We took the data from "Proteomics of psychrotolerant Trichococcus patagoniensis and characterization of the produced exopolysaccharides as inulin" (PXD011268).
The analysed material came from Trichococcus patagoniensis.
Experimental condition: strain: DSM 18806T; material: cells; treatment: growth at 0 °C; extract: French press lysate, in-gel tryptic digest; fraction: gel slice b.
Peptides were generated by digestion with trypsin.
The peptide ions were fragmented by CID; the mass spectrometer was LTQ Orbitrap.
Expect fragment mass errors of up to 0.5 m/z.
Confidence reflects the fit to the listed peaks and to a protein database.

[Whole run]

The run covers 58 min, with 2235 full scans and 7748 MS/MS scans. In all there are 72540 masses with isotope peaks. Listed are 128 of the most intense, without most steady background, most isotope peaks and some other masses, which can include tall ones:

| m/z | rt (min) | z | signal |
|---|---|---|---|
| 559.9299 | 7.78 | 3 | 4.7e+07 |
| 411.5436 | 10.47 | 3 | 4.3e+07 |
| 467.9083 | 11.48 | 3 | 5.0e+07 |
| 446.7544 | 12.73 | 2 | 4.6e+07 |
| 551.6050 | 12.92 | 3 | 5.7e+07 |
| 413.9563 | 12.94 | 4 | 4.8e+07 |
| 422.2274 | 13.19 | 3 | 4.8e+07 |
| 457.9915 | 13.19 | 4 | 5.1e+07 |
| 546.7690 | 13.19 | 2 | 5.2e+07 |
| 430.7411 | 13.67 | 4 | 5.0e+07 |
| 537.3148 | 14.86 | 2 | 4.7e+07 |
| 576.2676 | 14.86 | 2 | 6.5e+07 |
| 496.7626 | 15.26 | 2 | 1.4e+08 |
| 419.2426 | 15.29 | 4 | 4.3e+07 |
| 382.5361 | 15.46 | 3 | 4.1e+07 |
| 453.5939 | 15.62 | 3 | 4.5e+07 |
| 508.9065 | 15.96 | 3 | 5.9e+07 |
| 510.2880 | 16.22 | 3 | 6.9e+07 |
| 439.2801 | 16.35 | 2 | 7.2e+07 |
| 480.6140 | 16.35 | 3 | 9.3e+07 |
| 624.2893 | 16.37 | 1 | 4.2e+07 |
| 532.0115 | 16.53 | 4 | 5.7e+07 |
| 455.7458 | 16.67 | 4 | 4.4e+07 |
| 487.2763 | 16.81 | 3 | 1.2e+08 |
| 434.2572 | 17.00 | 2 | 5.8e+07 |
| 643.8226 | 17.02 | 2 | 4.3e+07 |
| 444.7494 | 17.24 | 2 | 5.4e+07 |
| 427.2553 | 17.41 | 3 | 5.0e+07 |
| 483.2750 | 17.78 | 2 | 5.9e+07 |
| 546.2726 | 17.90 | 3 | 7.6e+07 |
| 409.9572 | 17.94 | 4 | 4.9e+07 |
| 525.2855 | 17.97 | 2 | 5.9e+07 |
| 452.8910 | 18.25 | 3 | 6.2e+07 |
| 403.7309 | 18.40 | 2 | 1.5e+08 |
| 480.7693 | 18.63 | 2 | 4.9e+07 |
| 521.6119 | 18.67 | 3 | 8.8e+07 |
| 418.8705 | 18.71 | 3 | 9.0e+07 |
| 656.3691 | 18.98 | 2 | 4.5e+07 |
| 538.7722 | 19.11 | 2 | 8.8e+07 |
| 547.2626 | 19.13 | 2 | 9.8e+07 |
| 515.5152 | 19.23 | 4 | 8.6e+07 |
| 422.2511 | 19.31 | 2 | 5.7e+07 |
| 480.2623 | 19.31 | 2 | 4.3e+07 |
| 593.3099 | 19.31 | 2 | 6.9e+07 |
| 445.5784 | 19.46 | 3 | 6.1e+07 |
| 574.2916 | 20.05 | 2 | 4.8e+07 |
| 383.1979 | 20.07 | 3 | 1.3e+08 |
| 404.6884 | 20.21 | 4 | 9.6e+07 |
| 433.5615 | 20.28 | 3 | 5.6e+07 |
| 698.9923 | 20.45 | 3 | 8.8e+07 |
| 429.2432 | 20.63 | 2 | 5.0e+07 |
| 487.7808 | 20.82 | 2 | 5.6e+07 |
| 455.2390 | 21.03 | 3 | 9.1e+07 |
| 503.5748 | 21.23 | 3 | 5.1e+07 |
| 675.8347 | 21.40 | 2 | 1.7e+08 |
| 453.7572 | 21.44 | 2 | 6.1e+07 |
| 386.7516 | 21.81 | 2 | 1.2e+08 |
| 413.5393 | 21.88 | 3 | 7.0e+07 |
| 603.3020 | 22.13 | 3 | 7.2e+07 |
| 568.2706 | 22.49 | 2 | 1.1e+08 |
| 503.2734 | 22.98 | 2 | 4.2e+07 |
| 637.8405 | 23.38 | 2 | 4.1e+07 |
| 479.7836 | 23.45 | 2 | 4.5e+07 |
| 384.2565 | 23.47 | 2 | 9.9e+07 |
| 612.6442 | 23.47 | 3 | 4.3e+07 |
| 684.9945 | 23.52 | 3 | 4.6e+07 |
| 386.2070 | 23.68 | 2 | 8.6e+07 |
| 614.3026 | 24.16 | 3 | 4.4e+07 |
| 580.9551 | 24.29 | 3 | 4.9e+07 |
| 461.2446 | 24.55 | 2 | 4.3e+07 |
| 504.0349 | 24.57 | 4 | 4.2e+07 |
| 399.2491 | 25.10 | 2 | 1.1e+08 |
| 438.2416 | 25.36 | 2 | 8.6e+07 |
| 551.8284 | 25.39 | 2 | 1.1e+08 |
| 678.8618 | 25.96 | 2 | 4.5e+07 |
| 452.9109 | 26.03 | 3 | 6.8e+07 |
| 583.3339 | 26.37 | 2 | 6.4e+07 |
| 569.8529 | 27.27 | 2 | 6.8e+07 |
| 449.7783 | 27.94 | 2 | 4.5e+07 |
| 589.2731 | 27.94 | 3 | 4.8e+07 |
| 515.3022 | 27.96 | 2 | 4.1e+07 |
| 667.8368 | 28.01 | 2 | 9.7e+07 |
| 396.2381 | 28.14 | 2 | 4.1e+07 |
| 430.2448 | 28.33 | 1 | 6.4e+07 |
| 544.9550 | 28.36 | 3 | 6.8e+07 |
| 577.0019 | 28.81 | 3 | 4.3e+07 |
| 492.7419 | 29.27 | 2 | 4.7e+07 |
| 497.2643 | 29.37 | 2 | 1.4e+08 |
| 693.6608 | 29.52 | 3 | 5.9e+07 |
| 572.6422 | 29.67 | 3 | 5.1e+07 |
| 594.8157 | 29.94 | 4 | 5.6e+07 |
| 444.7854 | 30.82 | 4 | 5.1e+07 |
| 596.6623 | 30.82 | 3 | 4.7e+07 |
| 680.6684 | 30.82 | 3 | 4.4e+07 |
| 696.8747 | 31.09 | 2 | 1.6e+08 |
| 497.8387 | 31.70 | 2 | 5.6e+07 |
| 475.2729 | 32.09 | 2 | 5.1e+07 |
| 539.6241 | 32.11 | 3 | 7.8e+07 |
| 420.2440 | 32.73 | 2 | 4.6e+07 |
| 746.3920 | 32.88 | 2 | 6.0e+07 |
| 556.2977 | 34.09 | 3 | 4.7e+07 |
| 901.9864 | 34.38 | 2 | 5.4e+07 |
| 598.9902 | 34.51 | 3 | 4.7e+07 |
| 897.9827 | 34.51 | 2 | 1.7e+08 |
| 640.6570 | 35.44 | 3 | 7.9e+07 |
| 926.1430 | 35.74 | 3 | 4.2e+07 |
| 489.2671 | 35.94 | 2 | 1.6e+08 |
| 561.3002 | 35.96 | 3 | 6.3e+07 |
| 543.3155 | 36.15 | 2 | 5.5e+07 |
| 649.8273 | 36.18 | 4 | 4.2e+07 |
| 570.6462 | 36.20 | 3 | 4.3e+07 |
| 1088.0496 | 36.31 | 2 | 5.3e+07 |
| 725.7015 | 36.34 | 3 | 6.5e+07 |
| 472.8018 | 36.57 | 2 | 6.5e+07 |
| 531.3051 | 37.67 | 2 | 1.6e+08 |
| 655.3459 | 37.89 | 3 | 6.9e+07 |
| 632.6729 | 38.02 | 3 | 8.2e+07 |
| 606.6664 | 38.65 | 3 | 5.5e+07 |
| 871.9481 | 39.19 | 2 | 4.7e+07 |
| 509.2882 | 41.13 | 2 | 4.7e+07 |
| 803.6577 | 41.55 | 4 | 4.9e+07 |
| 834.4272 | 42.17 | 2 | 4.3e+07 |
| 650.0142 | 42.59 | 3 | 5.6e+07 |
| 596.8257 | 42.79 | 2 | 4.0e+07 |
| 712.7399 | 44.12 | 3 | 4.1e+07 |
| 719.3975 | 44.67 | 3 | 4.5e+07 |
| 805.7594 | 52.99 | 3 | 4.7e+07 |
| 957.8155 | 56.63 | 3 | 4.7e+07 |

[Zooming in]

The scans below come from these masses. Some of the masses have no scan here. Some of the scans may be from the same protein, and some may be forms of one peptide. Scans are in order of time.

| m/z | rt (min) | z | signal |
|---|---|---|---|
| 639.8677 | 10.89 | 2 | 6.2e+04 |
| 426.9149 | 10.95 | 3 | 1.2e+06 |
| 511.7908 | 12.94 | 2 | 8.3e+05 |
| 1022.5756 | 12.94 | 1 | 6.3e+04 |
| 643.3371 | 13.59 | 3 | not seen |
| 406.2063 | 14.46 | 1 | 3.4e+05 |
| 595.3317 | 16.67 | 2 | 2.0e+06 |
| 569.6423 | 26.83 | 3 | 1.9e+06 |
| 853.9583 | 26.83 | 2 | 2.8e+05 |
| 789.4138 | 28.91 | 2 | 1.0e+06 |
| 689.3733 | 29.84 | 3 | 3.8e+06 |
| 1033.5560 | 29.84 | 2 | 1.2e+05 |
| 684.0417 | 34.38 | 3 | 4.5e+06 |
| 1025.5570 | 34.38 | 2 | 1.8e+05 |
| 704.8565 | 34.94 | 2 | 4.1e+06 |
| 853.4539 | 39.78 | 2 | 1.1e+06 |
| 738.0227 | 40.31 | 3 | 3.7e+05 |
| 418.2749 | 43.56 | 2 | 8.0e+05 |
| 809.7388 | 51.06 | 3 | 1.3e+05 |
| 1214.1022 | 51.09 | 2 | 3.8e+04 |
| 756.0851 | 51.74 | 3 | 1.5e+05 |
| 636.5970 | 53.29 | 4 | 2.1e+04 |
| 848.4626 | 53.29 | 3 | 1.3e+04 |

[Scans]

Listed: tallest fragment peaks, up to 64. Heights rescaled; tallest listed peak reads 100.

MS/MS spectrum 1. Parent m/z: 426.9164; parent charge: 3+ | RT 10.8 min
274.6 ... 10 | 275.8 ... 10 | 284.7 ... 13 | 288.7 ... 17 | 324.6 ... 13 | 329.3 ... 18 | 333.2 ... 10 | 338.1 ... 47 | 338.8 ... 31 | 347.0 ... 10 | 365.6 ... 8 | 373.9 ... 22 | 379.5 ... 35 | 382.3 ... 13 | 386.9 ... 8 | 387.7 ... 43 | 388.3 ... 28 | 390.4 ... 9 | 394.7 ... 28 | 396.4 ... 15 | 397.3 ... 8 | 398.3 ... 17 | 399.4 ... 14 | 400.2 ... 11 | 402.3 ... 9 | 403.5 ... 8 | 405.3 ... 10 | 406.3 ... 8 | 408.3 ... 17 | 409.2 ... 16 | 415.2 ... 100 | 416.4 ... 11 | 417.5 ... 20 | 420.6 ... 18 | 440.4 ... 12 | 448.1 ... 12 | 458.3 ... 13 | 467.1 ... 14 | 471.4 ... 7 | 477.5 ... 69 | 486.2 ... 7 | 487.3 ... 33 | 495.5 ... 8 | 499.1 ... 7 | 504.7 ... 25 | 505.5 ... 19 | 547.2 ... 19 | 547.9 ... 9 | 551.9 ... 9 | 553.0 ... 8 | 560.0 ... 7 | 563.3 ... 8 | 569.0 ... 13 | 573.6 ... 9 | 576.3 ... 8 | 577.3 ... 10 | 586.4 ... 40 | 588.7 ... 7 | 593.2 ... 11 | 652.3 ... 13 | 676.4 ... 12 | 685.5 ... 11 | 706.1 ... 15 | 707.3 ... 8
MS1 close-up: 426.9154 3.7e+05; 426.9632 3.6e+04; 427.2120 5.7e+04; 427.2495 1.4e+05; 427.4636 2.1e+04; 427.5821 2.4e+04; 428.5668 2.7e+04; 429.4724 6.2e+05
Assignment: QKSHIVVGTPGR, strong, 95%
Assigned peaks: {"y3": 329.3, "y5": 487.3, "y6": 586.4, "y7": 685.5, "b7-H2O²⁺": 387.7, "b5-H2O or y11²⁺": 576.3}

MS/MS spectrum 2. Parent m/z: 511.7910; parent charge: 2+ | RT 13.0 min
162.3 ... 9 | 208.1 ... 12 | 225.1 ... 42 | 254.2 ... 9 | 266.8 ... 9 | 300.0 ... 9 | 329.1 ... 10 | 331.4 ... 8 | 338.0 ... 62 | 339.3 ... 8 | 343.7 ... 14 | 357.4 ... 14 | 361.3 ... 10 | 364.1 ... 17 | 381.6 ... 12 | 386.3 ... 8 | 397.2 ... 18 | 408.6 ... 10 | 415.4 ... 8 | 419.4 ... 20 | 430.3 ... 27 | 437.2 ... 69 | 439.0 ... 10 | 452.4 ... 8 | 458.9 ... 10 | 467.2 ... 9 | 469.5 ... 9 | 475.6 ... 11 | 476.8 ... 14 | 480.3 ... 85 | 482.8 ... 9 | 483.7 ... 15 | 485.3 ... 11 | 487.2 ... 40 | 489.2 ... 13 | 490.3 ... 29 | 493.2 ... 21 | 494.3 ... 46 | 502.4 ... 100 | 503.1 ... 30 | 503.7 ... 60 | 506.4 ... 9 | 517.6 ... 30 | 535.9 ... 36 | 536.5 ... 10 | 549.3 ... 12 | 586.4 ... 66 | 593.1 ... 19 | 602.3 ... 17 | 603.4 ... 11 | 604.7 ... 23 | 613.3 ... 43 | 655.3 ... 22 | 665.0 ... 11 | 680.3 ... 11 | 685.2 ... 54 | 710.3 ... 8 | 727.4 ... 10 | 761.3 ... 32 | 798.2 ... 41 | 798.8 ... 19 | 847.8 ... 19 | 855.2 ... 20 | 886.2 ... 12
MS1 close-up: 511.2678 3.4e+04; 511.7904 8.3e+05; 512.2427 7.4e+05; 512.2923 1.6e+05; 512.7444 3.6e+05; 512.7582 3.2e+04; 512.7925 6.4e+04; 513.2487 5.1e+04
Relative to scan 1, the neutral mass is about 256.16 Da lighter. Shared peaks include that scan's y3, y5, y6 and y7.
Assignment: SHIVVGTPGR, very strong, 99%
Assigned peaks: {"y3": 329.1, "y4": 430.3, "y5": 487.2, "y6": 586.4, "y7": 685.2, "y8": 798.2, "b2": 225.1, "b3": 338.0, "b4": 437.2, "precursor-H2O²⁺": 502.4, "precursor-NH3²⁺": 503.7}

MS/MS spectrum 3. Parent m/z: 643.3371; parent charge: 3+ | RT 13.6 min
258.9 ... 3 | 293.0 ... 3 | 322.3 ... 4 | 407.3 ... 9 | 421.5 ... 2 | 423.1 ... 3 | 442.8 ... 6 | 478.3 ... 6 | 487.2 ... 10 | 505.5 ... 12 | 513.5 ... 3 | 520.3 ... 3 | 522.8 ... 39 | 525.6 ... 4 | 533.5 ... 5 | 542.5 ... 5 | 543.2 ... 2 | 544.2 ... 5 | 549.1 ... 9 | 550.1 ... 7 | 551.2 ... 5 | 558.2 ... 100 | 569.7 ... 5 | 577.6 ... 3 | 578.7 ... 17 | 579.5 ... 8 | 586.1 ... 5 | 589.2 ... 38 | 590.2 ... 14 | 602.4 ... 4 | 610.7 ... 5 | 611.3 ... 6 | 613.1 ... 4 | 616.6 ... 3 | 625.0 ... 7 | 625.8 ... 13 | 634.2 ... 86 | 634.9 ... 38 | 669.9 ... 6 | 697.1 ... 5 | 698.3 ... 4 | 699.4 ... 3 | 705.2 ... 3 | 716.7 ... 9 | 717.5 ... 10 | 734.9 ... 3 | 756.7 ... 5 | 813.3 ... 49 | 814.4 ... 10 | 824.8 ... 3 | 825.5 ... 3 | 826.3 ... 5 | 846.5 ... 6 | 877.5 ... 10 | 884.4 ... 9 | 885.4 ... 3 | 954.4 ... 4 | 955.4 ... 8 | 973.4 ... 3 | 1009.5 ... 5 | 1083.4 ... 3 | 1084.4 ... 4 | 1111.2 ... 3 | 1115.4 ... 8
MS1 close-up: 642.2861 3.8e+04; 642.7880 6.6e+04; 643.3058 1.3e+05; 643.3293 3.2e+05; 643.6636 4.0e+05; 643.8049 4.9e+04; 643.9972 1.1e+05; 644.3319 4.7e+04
Assignment: AHAPAAAPSAQAAPNGEIQR, very strong, 99%
Assigned peaks: {"y5": 602.4, "y7": 813.3, "y7²⁺": 407.3, "y8": 884.4, "y10": 1083.4, "y10²⁺": 542.5, "y11²⁺": 577.6, "y13²⁺": 669.9, "y17²⁺": 824.8, "b11": 973.4, "b11²⁺": 487.2, "b12²⁺": 522.8, "b13": 1115.4, "b13²⁺": 558.2, "b19²⁺": 877.5, "b13-H2O²⁺": 549.1, "y9 or b11-H2O": 955.4, "y7 iso1": 814.4, "y8 iso1": 885.4}

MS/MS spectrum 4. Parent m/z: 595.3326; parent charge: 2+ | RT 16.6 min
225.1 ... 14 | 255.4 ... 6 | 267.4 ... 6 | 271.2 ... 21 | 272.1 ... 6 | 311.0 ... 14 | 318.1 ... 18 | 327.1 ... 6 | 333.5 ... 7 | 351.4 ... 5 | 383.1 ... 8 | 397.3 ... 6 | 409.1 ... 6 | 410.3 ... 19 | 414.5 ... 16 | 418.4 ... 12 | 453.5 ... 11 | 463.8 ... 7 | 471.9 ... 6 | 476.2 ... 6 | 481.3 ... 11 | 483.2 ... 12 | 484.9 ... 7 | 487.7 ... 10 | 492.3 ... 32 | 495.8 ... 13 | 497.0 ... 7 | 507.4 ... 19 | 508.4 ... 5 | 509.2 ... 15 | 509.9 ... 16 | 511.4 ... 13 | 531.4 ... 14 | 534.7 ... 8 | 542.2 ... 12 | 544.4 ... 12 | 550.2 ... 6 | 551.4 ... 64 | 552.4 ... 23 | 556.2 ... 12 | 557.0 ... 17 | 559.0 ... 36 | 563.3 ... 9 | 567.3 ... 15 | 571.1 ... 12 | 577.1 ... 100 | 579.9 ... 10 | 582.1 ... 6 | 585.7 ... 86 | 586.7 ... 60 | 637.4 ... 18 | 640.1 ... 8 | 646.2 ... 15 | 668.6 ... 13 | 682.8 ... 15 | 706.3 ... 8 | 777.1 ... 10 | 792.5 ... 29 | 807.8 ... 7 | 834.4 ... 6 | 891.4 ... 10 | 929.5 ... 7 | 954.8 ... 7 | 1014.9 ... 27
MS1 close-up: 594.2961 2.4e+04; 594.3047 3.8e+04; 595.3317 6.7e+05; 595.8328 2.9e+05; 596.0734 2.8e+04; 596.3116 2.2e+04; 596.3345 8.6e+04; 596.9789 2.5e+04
Assignment: no reliable match

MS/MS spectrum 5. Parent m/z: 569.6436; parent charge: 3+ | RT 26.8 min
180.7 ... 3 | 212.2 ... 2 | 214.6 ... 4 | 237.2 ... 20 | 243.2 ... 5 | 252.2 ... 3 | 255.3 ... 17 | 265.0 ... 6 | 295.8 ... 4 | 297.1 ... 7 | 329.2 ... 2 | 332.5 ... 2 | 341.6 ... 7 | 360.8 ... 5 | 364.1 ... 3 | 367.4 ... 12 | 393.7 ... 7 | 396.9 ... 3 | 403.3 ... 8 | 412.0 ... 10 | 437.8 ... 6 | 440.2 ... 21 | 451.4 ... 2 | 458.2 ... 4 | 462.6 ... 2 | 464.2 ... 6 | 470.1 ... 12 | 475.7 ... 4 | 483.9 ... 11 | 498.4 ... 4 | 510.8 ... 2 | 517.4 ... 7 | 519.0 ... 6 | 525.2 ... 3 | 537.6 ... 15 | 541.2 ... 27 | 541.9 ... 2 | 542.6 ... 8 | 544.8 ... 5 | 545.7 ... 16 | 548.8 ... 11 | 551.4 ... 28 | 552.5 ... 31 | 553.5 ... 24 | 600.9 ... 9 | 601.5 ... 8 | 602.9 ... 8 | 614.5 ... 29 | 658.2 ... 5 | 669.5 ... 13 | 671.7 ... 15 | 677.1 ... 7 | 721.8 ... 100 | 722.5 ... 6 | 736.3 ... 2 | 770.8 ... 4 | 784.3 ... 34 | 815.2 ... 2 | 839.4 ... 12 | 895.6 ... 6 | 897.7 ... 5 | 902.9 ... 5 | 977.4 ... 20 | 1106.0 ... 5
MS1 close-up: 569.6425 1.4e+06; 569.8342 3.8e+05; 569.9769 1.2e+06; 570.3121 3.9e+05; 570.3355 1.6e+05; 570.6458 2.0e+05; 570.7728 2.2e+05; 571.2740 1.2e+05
Assignment: TYQILGEATKQDLAR, very strong, 98%
Assigned peaks: {"y13²⁺": 721.8, "b2": 265.0, "b7²⁺": 403.3, "b9": 977.4, "a2": 237.2}

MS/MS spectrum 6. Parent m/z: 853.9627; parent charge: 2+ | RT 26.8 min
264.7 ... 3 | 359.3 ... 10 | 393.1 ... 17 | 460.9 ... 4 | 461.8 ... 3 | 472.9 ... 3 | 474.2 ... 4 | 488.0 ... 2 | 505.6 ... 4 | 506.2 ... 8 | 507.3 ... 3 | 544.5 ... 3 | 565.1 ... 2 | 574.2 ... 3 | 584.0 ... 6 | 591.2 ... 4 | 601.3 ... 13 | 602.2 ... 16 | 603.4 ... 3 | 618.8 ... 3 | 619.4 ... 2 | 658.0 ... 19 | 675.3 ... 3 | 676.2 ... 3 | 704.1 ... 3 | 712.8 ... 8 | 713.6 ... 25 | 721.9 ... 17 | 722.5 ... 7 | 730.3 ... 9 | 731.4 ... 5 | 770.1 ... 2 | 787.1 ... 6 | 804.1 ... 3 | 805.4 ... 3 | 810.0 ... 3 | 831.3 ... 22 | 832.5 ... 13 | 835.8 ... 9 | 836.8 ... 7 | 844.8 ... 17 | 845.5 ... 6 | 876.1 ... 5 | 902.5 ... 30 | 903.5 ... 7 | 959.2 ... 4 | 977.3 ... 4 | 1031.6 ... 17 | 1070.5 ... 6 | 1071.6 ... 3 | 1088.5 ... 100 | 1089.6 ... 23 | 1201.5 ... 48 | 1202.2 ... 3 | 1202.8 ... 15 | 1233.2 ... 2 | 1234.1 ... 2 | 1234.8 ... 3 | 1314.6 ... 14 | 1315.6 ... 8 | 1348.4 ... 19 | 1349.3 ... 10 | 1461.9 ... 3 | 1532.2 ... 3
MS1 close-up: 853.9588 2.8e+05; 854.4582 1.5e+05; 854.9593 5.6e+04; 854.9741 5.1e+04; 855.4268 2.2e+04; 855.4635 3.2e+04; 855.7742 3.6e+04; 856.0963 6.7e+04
Assignment: TYQILGEATKQDLAR, very strong, 99%
Assigned peaks: {"y3": 359.3, "y4": 474.2, "y6": 730.3, "y7": 831.3, "y8": 902.5, "y9": 1031.6, "y10": 1088.5, "y11": 1201.5, "y12": 1314.6, "y12²⁺": 658.0, "y13²⁺": 721.9, "b3": 393.1, "b4": 506.2, "b6": 676.2, "b7": 805.4, "b9": 977.3, "y10-H2O": 1070.5, "y13-H2O²⁺": 712.8, "b5-H2O": 601.3, "a5": 591.2, "y5 or b5-NH3": 602.2, "precursor-H2O²⁺": 844.8, "b4 iso1": 507.3, "y6 iso1": 731.4, "y7 iso1": 832.5, "y8 iso1": 903.5, "y10-H2O iso1": 1071.6, "y10 iso1": 1089.6, "y12 iso1": 1315.6}

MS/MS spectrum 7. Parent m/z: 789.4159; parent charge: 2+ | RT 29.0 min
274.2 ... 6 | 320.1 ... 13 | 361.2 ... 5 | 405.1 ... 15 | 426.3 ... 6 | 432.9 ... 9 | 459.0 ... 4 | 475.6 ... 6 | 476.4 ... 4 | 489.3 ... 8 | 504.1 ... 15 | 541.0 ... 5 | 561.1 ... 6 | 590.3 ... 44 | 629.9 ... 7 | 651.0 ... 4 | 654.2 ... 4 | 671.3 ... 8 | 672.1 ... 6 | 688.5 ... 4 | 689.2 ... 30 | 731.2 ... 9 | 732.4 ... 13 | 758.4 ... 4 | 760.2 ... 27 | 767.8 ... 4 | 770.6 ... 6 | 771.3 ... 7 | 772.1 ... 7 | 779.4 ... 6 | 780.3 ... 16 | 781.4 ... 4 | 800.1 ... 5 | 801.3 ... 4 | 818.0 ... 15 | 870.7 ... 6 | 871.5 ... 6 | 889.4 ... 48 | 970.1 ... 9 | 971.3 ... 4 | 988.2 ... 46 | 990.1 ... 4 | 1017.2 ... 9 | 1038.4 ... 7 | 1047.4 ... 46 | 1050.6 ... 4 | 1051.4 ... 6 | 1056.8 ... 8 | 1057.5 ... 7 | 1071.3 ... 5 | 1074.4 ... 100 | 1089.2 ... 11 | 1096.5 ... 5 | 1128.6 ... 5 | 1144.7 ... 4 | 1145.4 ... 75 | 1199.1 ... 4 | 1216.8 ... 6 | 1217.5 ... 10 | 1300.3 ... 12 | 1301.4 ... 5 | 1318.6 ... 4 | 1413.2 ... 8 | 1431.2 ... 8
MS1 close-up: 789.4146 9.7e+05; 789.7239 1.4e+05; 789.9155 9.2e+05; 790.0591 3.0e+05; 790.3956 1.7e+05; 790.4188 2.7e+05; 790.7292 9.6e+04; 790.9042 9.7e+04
Assignment: FGDIAGQEAVTQTLK, very strong, 99%
Assigned peaks: {"y3": 361.2, "y4": 489.3, "y5": 590.3, "y7": 760.2, "y8": 889.4, "y9": 1017.2, "y10": 1074.4, "y11": 1145.4, "y12²⁺": 629.9, "b3": 320.1, "b4": 432.9, "b5": 504.1, "b6": 561.1, "b8": 818.0, "b10": 988.2, "b11": 1089.2, "b12": 1217.5, "b13": 1318.6, "y10-NH3": 1057.5, "y11-NH3": 1128.6, "b8-H2O": 800.1, "b11-H2O": 1071.3, "b13-H2O": 1300.3, "a4": 405.1, "y6 or b7": 689.2, "precursor-H2O²⁺": 780.3}

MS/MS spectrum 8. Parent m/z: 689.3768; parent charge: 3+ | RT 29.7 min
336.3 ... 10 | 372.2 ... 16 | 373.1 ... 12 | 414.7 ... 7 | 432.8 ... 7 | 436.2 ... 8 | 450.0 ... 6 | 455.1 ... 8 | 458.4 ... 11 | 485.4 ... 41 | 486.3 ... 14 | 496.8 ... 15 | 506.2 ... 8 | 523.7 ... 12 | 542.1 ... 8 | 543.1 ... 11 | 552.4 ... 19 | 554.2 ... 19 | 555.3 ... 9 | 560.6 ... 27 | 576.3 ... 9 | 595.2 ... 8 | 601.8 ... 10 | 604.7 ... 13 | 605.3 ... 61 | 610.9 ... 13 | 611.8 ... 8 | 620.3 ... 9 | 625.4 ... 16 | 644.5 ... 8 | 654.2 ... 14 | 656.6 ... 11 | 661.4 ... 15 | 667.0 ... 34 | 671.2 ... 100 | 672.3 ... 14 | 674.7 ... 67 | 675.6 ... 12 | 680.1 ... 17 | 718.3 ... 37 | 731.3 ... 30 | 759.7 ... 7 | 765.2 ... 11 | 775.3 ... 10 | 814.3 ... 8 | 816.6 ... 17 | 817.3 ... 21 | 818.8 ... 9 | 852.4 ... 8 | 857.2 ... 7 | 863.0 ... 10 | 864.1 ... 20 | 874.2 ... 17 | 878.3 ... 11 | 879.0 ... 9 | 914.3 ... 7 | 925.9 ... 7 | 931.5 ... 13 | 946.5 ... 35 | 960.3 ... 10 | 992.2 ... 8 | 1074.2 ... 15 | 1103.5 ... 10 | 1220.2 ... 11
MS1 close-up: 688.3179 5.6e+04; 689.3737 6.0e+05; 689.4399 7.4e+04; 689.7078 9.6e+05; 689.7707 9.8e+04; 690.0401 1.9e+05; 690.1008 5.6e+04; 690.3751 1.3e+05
Assignment: YFKPTQVQQEVIPM[Oxidation]TLK, very strong, 99%
Assigned peaks: {"y5": 605.3, "y6": 718.3, "y7": 817.3, "y8": 946.5, "y10²⁺": 601.8, "y14²⁺": 814.3, "y15²⁺": 878.3, "b6": 765.2, "b7²⁺": 432.8, "b8": 992.2, "b8²⁺": 496.8, "b9²⁺": 560.6, "b10²⁺": 625.4, "b11²⁺": 674.7, "b12²⁺": 731.3, "b16²⁺": 960.3, "b5-NH3": 620.3}

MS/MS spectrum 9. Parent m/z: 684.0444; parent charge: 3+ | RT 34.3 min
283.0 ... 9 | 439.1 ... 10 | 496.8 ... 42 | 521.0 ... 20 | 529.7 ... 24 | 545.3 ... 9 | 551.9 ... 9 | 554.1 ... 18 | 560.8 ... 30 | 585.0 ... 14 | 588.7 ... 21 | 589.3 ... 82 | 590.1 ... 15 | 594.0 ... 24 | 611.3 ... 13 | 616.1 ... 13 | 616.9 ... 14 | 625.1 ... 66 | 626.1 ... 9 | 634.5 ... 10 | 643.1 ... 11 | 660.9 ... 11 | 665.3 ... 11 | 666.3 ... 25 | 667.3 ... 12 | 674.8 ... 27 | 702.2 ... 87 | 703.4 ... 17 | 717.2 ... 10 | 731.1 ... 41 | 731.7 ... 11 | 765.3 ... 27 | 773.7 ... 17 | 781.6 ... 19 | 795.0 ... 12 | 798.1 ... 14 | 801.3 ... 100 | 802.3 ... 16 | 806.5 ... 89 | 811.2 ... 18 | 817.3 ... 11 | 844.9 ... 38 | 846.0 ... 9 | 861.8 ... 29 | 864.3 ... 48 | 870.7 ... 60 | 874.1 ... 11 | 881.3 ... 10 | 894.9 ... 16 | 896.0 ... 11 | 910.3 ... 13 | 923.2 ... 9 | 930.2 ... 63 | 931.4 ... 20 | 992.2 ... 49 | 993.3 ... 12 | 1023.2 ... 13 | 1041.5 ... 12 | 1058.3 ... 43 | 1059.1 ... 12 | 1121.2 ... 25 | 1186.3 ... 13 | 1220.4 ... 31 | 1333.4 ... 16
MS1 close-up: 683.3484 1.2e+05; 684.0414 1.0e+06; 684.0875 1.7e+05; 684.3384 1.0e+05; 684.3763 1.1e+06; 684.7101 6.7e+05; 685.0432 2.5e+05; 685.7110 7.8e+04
Against scan 8, this peptide measures about 16.00 Da lighter. Shared peaks include that scan's b6, b8, b8²⁺, b9²⁺, b10²⁺, b11²⁺ and b12²⁺. Moved by the same mass, divided by the ion's charge: that scan's y5 to 589.3, y6 to 702.2, y7 to 801.3, y8 to 930.2, y10²⁺ to 594.0.
Assignment: YFKPTQVQQEVIPMTLK, very strong, 99%
Assigned peaks: {"y5": 589.3, "y6": 702.2, "y7": 801.3, "y8": 930.2, "y9": 1058.3, "y9²⁺": 529.7, "y10": 1186.3, "y10²⁺": 594.0, "y11²⁺": 643.1, "y14²⁺": 806.5, "y15²⁺": 870.7, "b3": 439.1, "b6": 765.3, "b7": 864.3, "b8": 992.2, "b8²⁺": 496.8, "b9²⁺": 560.8, "b10²⁺": 625.1, "b11²⁺": 674.8, "b12²⁺": 731.1, "b10-H2O²⁺": 616.1, "a2": 283.0, "y6 iso1": 703.4, "y7 iso1": 802.3, "y8 iso1": 931.4, "b8 iso1": 993.3}

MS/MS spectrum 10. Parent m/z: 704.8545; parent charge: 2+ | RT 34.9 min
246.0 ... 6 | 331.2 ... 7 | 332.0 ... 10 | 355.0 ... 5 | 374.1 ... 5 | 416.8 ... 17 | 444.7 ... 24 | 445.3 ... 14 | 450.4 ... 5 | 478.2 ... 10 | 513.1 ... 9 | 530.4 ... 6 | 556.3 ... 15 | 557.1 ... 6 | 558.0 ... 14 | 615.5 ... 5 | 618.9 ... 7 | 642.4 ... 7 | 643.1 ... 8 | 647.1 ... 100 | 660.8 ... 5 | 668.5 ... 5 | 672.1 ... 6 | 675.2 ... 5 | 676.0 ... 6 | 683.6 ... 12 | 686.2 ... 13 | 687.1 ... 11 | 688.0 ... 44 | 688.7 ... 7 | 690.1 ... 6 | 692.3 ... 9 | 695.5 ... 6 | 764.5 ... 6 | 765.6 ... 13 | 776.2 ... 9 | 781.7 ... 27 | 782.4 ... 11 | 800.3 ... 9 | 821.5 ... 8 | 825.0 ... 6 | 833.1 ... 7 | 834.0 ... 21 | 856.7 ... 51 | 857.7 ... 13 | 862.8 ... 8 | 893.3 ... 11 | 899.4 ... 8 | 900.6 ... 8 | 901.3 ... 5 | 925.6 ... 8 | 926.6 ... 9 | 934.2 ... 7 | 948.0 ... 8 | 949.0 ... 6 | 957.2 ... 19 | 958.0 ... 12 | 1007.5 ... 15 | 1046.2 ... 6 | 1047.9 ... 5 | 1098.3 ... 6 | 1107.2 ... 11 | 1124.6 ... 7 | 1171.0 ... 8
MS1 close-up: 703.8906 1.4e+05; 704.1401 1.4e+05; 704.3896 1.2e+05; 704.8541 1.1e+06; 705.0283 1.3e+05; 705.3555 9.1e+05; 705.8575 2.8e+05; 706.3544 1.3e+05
Assignment: no reliable match

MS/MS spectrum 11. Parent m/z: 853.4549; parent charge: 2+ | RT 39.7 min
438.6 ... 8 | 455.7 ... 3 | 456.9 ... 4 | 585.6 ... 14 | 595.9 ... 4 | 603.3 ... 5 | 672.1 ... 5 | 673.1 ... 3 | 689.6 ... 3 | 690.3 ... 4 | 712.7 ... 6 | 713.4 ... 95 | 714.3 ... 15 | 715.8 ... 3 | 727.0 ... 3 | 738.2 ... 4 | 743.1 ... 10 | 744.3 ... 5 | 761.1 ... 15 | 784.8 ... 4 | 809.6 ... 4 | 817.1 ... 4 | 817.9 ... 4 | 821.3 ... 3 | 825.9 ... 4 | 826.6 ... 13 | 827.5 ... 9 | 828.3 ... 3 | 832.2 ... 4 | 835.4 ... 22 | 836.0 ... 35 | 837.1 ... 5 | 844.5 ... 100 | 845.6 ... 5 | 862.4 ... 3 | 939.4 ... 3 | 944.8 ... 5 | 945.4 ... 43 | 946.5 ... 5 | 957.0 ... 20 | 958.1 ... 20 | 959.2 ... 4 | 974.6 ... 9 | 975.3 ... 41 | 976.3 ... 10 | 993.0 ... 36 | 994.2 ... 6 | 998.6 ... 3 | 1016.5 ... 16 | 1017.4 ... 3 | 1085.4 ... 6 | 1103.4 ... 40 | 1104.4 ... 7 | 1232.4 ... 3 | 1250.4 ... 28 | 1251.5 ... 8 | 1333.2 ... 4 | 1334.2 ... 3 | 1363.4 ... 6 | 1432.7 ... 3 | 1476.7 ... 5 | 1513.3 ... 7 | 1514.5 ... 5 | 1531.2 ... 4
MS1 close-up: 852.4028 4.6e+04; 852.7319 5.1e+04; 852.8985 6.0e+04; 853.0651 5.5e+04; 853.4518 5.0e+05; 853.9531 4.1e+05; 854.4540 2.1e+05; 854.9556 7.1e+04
Assignment: QTLLFSATMPNEVVR, very strong, 99%
Assigned peaks: {"y6": 713.4, "y8": 945.4, "y9": 1016.5, "y10": 1103.4, "y11": 1250.4, "y13": 1476.7, "b5": 603.3, "b6": 690.3, "b7": 761.1, "b8": 862.4, "b13": 1432.7, "y9-H2O": 998.6, "y10-H2O": 1085.4, "y11-H2O": 1232.4, "b6-H2O": 672.1, "b7-H2O": 743.1, "b9-H2O": 975.3, "y6 iso1": 714.3, "y8 iso1": 946.5, "b9-H2O iso1": 976.3, "y9 iso1": 1017.4, "y10 iso1": 1104.4, "y11 iso1": 1251.5}

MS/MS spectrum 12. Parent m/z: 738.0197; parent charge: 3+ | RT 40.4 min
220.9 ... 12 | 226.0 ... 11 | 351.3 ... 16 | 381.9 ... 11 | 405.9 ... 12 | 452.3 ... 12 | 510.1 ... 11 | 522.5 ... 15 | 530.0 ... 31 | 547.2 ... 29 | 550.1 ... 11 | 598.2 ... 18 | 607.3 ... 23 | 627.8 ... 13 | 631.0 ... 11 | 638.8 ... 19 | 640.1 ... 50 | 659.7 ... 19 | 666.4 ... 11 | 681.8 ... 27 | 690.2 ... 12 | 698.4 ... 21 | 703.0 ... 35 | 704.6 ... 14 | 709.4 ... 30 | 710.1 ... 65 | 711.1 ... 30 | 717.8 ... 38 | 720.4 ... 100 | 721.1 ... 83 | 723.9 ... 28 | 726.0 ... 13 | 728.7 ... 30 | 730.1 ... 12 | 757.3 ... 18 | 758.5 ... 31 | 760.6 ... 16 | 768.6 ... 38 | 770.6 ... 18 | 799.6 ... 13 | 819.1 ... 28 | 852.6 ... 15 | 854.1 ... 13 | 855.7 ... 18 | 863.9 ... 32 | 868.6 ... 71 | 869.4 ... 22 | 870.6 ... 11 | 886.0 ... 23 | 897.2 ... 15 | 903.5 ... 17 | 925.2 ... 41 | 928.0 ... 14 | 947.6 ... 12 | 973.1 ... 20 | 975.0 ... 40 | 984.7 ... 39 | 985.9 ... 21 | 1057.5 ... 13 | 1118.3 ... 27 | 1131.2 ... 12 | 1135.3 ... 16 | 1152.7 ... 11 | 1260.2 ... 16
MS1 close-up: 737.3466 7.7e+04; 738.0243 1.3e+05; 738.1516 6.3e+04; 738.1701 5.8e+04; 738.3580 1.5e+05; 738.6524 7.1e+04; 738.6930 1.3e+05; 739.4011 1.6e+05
Assignment: unknown

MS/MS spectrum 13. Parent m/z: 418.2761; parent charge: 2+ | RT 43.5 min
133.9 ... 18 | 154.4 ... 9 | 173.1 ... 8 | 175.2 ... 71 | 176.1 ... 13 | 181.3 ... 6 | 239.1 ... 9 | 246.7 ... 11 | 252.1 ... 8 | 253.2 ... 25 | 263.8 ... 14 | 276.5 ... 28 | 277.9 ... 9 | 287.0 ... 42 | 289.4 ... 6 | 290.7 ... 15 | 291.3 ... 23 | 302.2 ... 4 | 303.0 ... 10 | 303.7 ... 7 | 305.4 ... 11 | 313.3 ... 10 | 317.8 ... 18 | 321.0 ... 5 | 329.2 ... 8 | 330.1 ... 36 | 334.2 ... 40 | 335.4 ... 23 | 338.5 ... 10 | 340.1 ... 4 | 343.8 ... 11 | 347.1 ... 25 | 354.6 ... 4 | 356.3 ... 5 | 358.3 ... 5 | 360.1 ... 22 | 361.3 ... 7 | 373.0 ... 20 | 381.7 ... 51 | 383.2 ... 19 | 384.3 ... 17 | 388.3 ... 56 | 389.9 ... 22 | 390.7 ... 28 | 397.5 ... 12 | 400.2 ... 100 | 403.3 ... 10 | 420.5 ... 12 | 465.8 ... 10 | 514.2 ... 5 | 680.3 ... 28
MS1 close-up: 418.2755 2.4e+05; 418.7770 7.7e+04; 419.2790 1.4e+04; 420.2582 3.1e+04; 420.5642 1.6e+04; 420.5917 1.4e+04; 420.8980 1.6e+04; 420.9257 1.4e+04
Assignment: not identified

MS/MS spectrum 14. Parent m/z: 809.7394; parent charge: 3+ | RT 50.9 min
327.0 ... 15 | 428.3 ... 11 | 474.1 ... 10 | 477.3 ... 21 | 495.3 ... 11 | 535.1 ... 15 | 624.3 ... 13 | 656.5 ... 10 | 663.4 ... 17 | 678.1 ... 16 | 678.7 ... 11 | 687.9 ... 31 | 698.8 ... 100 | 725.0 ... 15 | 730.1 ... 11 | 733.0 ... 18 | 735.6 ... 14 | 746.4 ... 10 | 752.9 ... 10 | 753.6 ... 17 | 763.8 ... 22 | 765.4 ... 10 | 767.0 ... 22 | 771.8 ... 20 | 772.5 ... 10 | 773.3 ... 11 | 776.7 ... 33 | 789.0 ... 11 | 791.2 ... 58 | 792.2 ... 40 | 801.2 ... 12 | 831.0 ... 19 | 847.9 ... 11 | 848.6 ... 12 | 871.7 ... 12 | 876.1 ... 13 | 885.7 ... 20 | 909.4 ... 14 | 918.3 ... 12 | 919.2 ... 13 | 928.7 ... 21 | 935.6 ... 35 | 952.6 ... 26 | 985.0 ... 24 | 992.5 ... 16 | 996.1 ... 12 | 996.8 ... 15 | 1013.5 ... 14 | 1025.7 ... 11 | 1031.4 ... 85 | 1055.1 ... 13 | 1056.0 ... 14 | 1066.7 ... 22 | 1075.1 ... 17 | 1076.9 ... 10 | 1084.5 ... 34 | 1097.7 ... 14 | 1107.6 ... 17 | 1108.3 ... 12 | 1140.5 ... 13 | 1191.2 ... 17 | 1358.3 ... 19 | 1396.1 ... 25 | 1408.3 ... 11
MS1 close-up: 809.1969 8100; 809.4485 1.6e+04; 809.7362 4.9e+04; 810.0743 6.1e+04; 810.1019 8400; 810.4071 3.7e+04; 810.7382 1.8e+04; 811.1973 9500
Assignment: ISGAVGTFANIPPFVEEYVC[Carbamidomethyl]EK, strong, 90%
Assigned peaks: {"y4": 535.1, "y11²⁺": 698.8, "y14²⁺": 847.9, "b5": 428.3, "b10": 918.3, "b11": 1031.4}

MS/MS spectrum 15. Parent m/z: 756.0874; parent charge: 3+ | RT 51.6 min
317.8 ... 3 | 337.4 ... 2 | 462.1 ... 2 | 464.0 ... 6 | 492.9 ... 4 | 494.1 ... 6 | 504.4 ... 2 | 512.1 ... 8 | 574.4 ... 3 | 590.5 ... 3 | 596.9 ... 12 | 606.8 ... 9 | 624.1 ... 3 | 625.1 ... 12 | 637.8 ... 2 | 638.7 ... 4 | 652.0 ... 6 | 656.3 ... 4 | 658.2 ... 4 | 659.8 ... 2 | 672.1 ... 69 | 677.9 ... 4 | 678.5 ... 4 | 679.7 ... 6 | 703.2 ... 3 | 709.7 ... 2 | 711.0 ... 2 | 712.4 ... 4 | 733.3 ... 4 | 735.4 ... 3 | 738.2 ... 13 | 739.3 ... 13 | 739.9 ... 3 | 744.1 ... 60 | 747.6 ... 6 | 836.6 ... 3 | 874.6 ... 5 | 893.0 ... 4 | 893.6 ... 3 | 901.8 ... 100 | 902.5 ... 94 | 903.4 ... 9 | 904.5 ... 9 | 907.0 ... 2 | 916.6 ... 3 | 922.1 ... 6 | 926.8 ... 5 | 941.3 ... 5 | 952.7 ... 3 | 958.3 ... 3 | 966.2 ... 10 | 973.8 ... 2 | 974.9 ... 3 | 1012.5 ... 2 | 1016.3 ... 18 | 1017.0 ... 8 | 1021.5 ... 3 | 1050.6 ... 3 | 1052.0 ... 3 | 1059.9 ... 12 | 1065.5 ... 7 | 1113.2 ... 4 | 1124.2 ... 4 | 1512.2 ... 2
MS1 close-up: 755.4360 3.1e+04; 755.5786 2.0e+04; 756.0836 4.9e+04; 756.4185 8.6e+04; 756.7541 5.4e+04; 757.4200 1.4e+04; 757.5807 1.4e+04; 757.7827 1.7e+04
Assignment: FSTQPDIYLEVLAVKLSQSK, strong, 90%
Assigned peaks: {"y9": 973.8, "y16²⁺": 901.8, "y17²⁺": 966.2, "y19²⁺": 1059.9, "b9": 1065.5, "y18-H2O³⁺": 672.1, "b13²⁺ or y13²⁺": 739.3}

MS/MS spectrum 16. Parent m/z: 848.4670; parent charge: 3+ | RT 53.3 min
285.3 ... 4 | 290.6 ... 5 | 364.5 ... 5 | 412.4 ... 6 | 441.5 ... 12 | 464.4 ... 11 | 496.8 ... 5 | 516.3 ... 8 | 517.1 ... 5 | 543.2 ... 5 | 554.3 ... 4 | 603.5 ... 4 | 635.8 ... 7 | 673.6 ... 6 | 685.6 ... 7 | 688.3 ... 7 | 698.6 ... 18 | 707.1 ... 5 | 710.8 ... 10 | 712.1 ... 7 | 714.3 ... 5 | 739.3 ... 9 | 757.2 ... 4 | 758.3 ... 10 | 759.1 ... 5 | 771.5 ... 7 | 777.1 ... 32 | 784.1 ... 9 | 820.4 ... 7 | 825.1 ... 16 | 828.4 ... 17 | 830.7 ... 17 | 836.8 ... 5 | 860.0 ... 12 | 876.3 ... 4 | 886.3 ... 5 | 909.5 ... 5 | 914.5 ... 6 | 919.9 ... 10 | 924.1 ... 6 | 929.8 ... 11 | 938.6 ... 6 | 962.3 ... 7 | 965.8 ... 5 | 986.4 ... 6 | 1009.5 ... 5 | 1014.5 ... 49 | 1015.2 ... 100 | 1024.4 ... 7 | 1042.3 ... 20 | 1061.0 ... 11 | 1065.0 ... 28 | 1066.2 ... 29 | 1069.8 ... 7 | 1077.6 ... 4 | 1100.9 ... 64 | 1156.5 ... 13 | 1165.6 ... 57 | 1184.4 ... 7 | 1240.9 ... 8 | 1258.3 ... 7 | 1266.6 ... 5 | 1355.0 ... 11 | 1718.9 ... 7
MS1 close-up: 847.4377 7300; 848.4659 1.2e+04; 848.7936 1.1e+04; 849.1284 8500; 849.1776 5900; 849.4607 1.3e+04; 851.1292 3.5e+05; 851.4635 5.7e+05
Assignment: DVEATPVLLDAKDFDEVLKQLGK, very strong, 99%
Assigned peaks: {"y8": 914.5, "y15": 1718.9, "y15²⁺": 860.0, "y18²⁺": 1014.5, "y19²⁺": 1065.0, "y20²⁺": 1100.9, "y21³⁺": 777.1, "b5": 516.3, "b9": 938.6, "b14²⁺": 758.3, "b17²⁺": 929.8, "y12²⁺ or y19³⁺": 710.8, "y21-H2O²⁺ or y21-NH3²⁺": 1156.5}

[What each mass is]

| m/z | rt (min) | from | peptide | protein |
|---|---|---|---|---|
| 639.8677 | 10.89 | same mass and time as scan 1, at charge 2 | QKSHIVVGTPGR | dbpA |
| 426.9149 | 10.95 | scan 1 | QKSHIVVGTPGR | dbpA |
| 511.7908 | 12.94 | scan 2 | SHIVVGTPGR | dbpA |
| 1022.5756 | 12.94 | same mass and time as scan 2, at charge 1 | SHIVVGTPGR | dbpA |
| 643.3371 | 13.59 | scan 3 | AHAPAAAPSAQAAPNGEIQR | DNA-directed DNA polymerase (A0A2T5IFR8) |
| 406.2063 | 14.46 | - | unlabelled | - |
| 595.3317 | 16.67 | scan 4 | unlabelled | - |
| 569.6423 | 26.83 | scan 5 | TYQILGEATKQDLAR | DNA-directed DNA polymerase (A0A2T5IFR8) |
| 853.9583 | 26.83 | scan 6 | TYQILGEATKQDLAR | DNA-directed DNA polymerase (A0A2T5IFR8) |
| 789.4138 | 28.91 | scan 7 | FGDIAGQEAVTQTLK | DNA-directed DNA polymerase (A0A2T5IFR8) |
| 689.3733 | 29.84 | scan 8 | YFKPTQVQQEVIPM[Oxidation]TLK | dbpA |
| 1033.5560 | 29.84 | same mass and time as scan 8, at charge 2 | YFKPTQVQQEVIPM[Oxidation]TLK | dbpA |
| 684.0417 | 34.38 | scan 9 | YFKPTQVQQEVIPMTLK | dbpA |
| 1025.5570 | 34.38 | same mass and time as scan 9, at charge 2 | YFKPTQVQQEVIPMTLK | dbpA |
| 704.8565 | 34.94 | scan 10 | unlabelled | - |
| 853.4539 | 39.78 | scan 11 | QTLLFSATMPNEVVR | dbpA |
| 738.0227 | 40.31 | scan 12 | unlabelled | - |
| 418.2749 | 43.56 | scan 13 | unlabelled | - |
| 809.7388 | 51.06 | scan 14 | ISGAVGTFANIPPFVEEYVC[Carbamidomethyl]EK | Adenylosuccinate lyase (A0A2T5IIG7) |
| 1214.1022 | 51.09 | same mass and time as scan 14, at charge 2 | ISGAVGTFANIPPFVEEYVC[Carbamidomethyl]EK | Adenylosuccinate lyase (A0A2T5IIG7) |
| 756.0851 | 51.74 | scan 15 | FSTQPDIYLEVLAVKLSQSK | DNA-directed DNA polymerase (A0A2T5IFR8) |
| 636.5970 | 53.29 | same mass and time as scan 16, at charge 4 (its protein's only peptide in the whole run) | DVEATPVLLDAKDFDEVLKQLGK | rplY (rests on one peptide) |
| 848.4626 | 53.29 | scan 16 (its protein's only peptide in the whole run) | DVEATPVLLDAKDFDEVLKQLGK | rplY (rests on one peptide) |

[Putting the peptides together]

- Scans 1, 2, 8, 9 and 11: 4 peptides of ATP-dependent RNA helicase DbpA (dbpA, A0A2T5IB93). These scans cover residues 24-40, 121-132 and 179-193 of its 482 residues.
- Scans 3, 5, 6, 7 and 15: 4 peptides of DNA-directed DNA polymerase (C8U37_11627, A0A2T5IFR8). These scans cover residues 15-29, 342-381 and 438-452 of its 647 residues.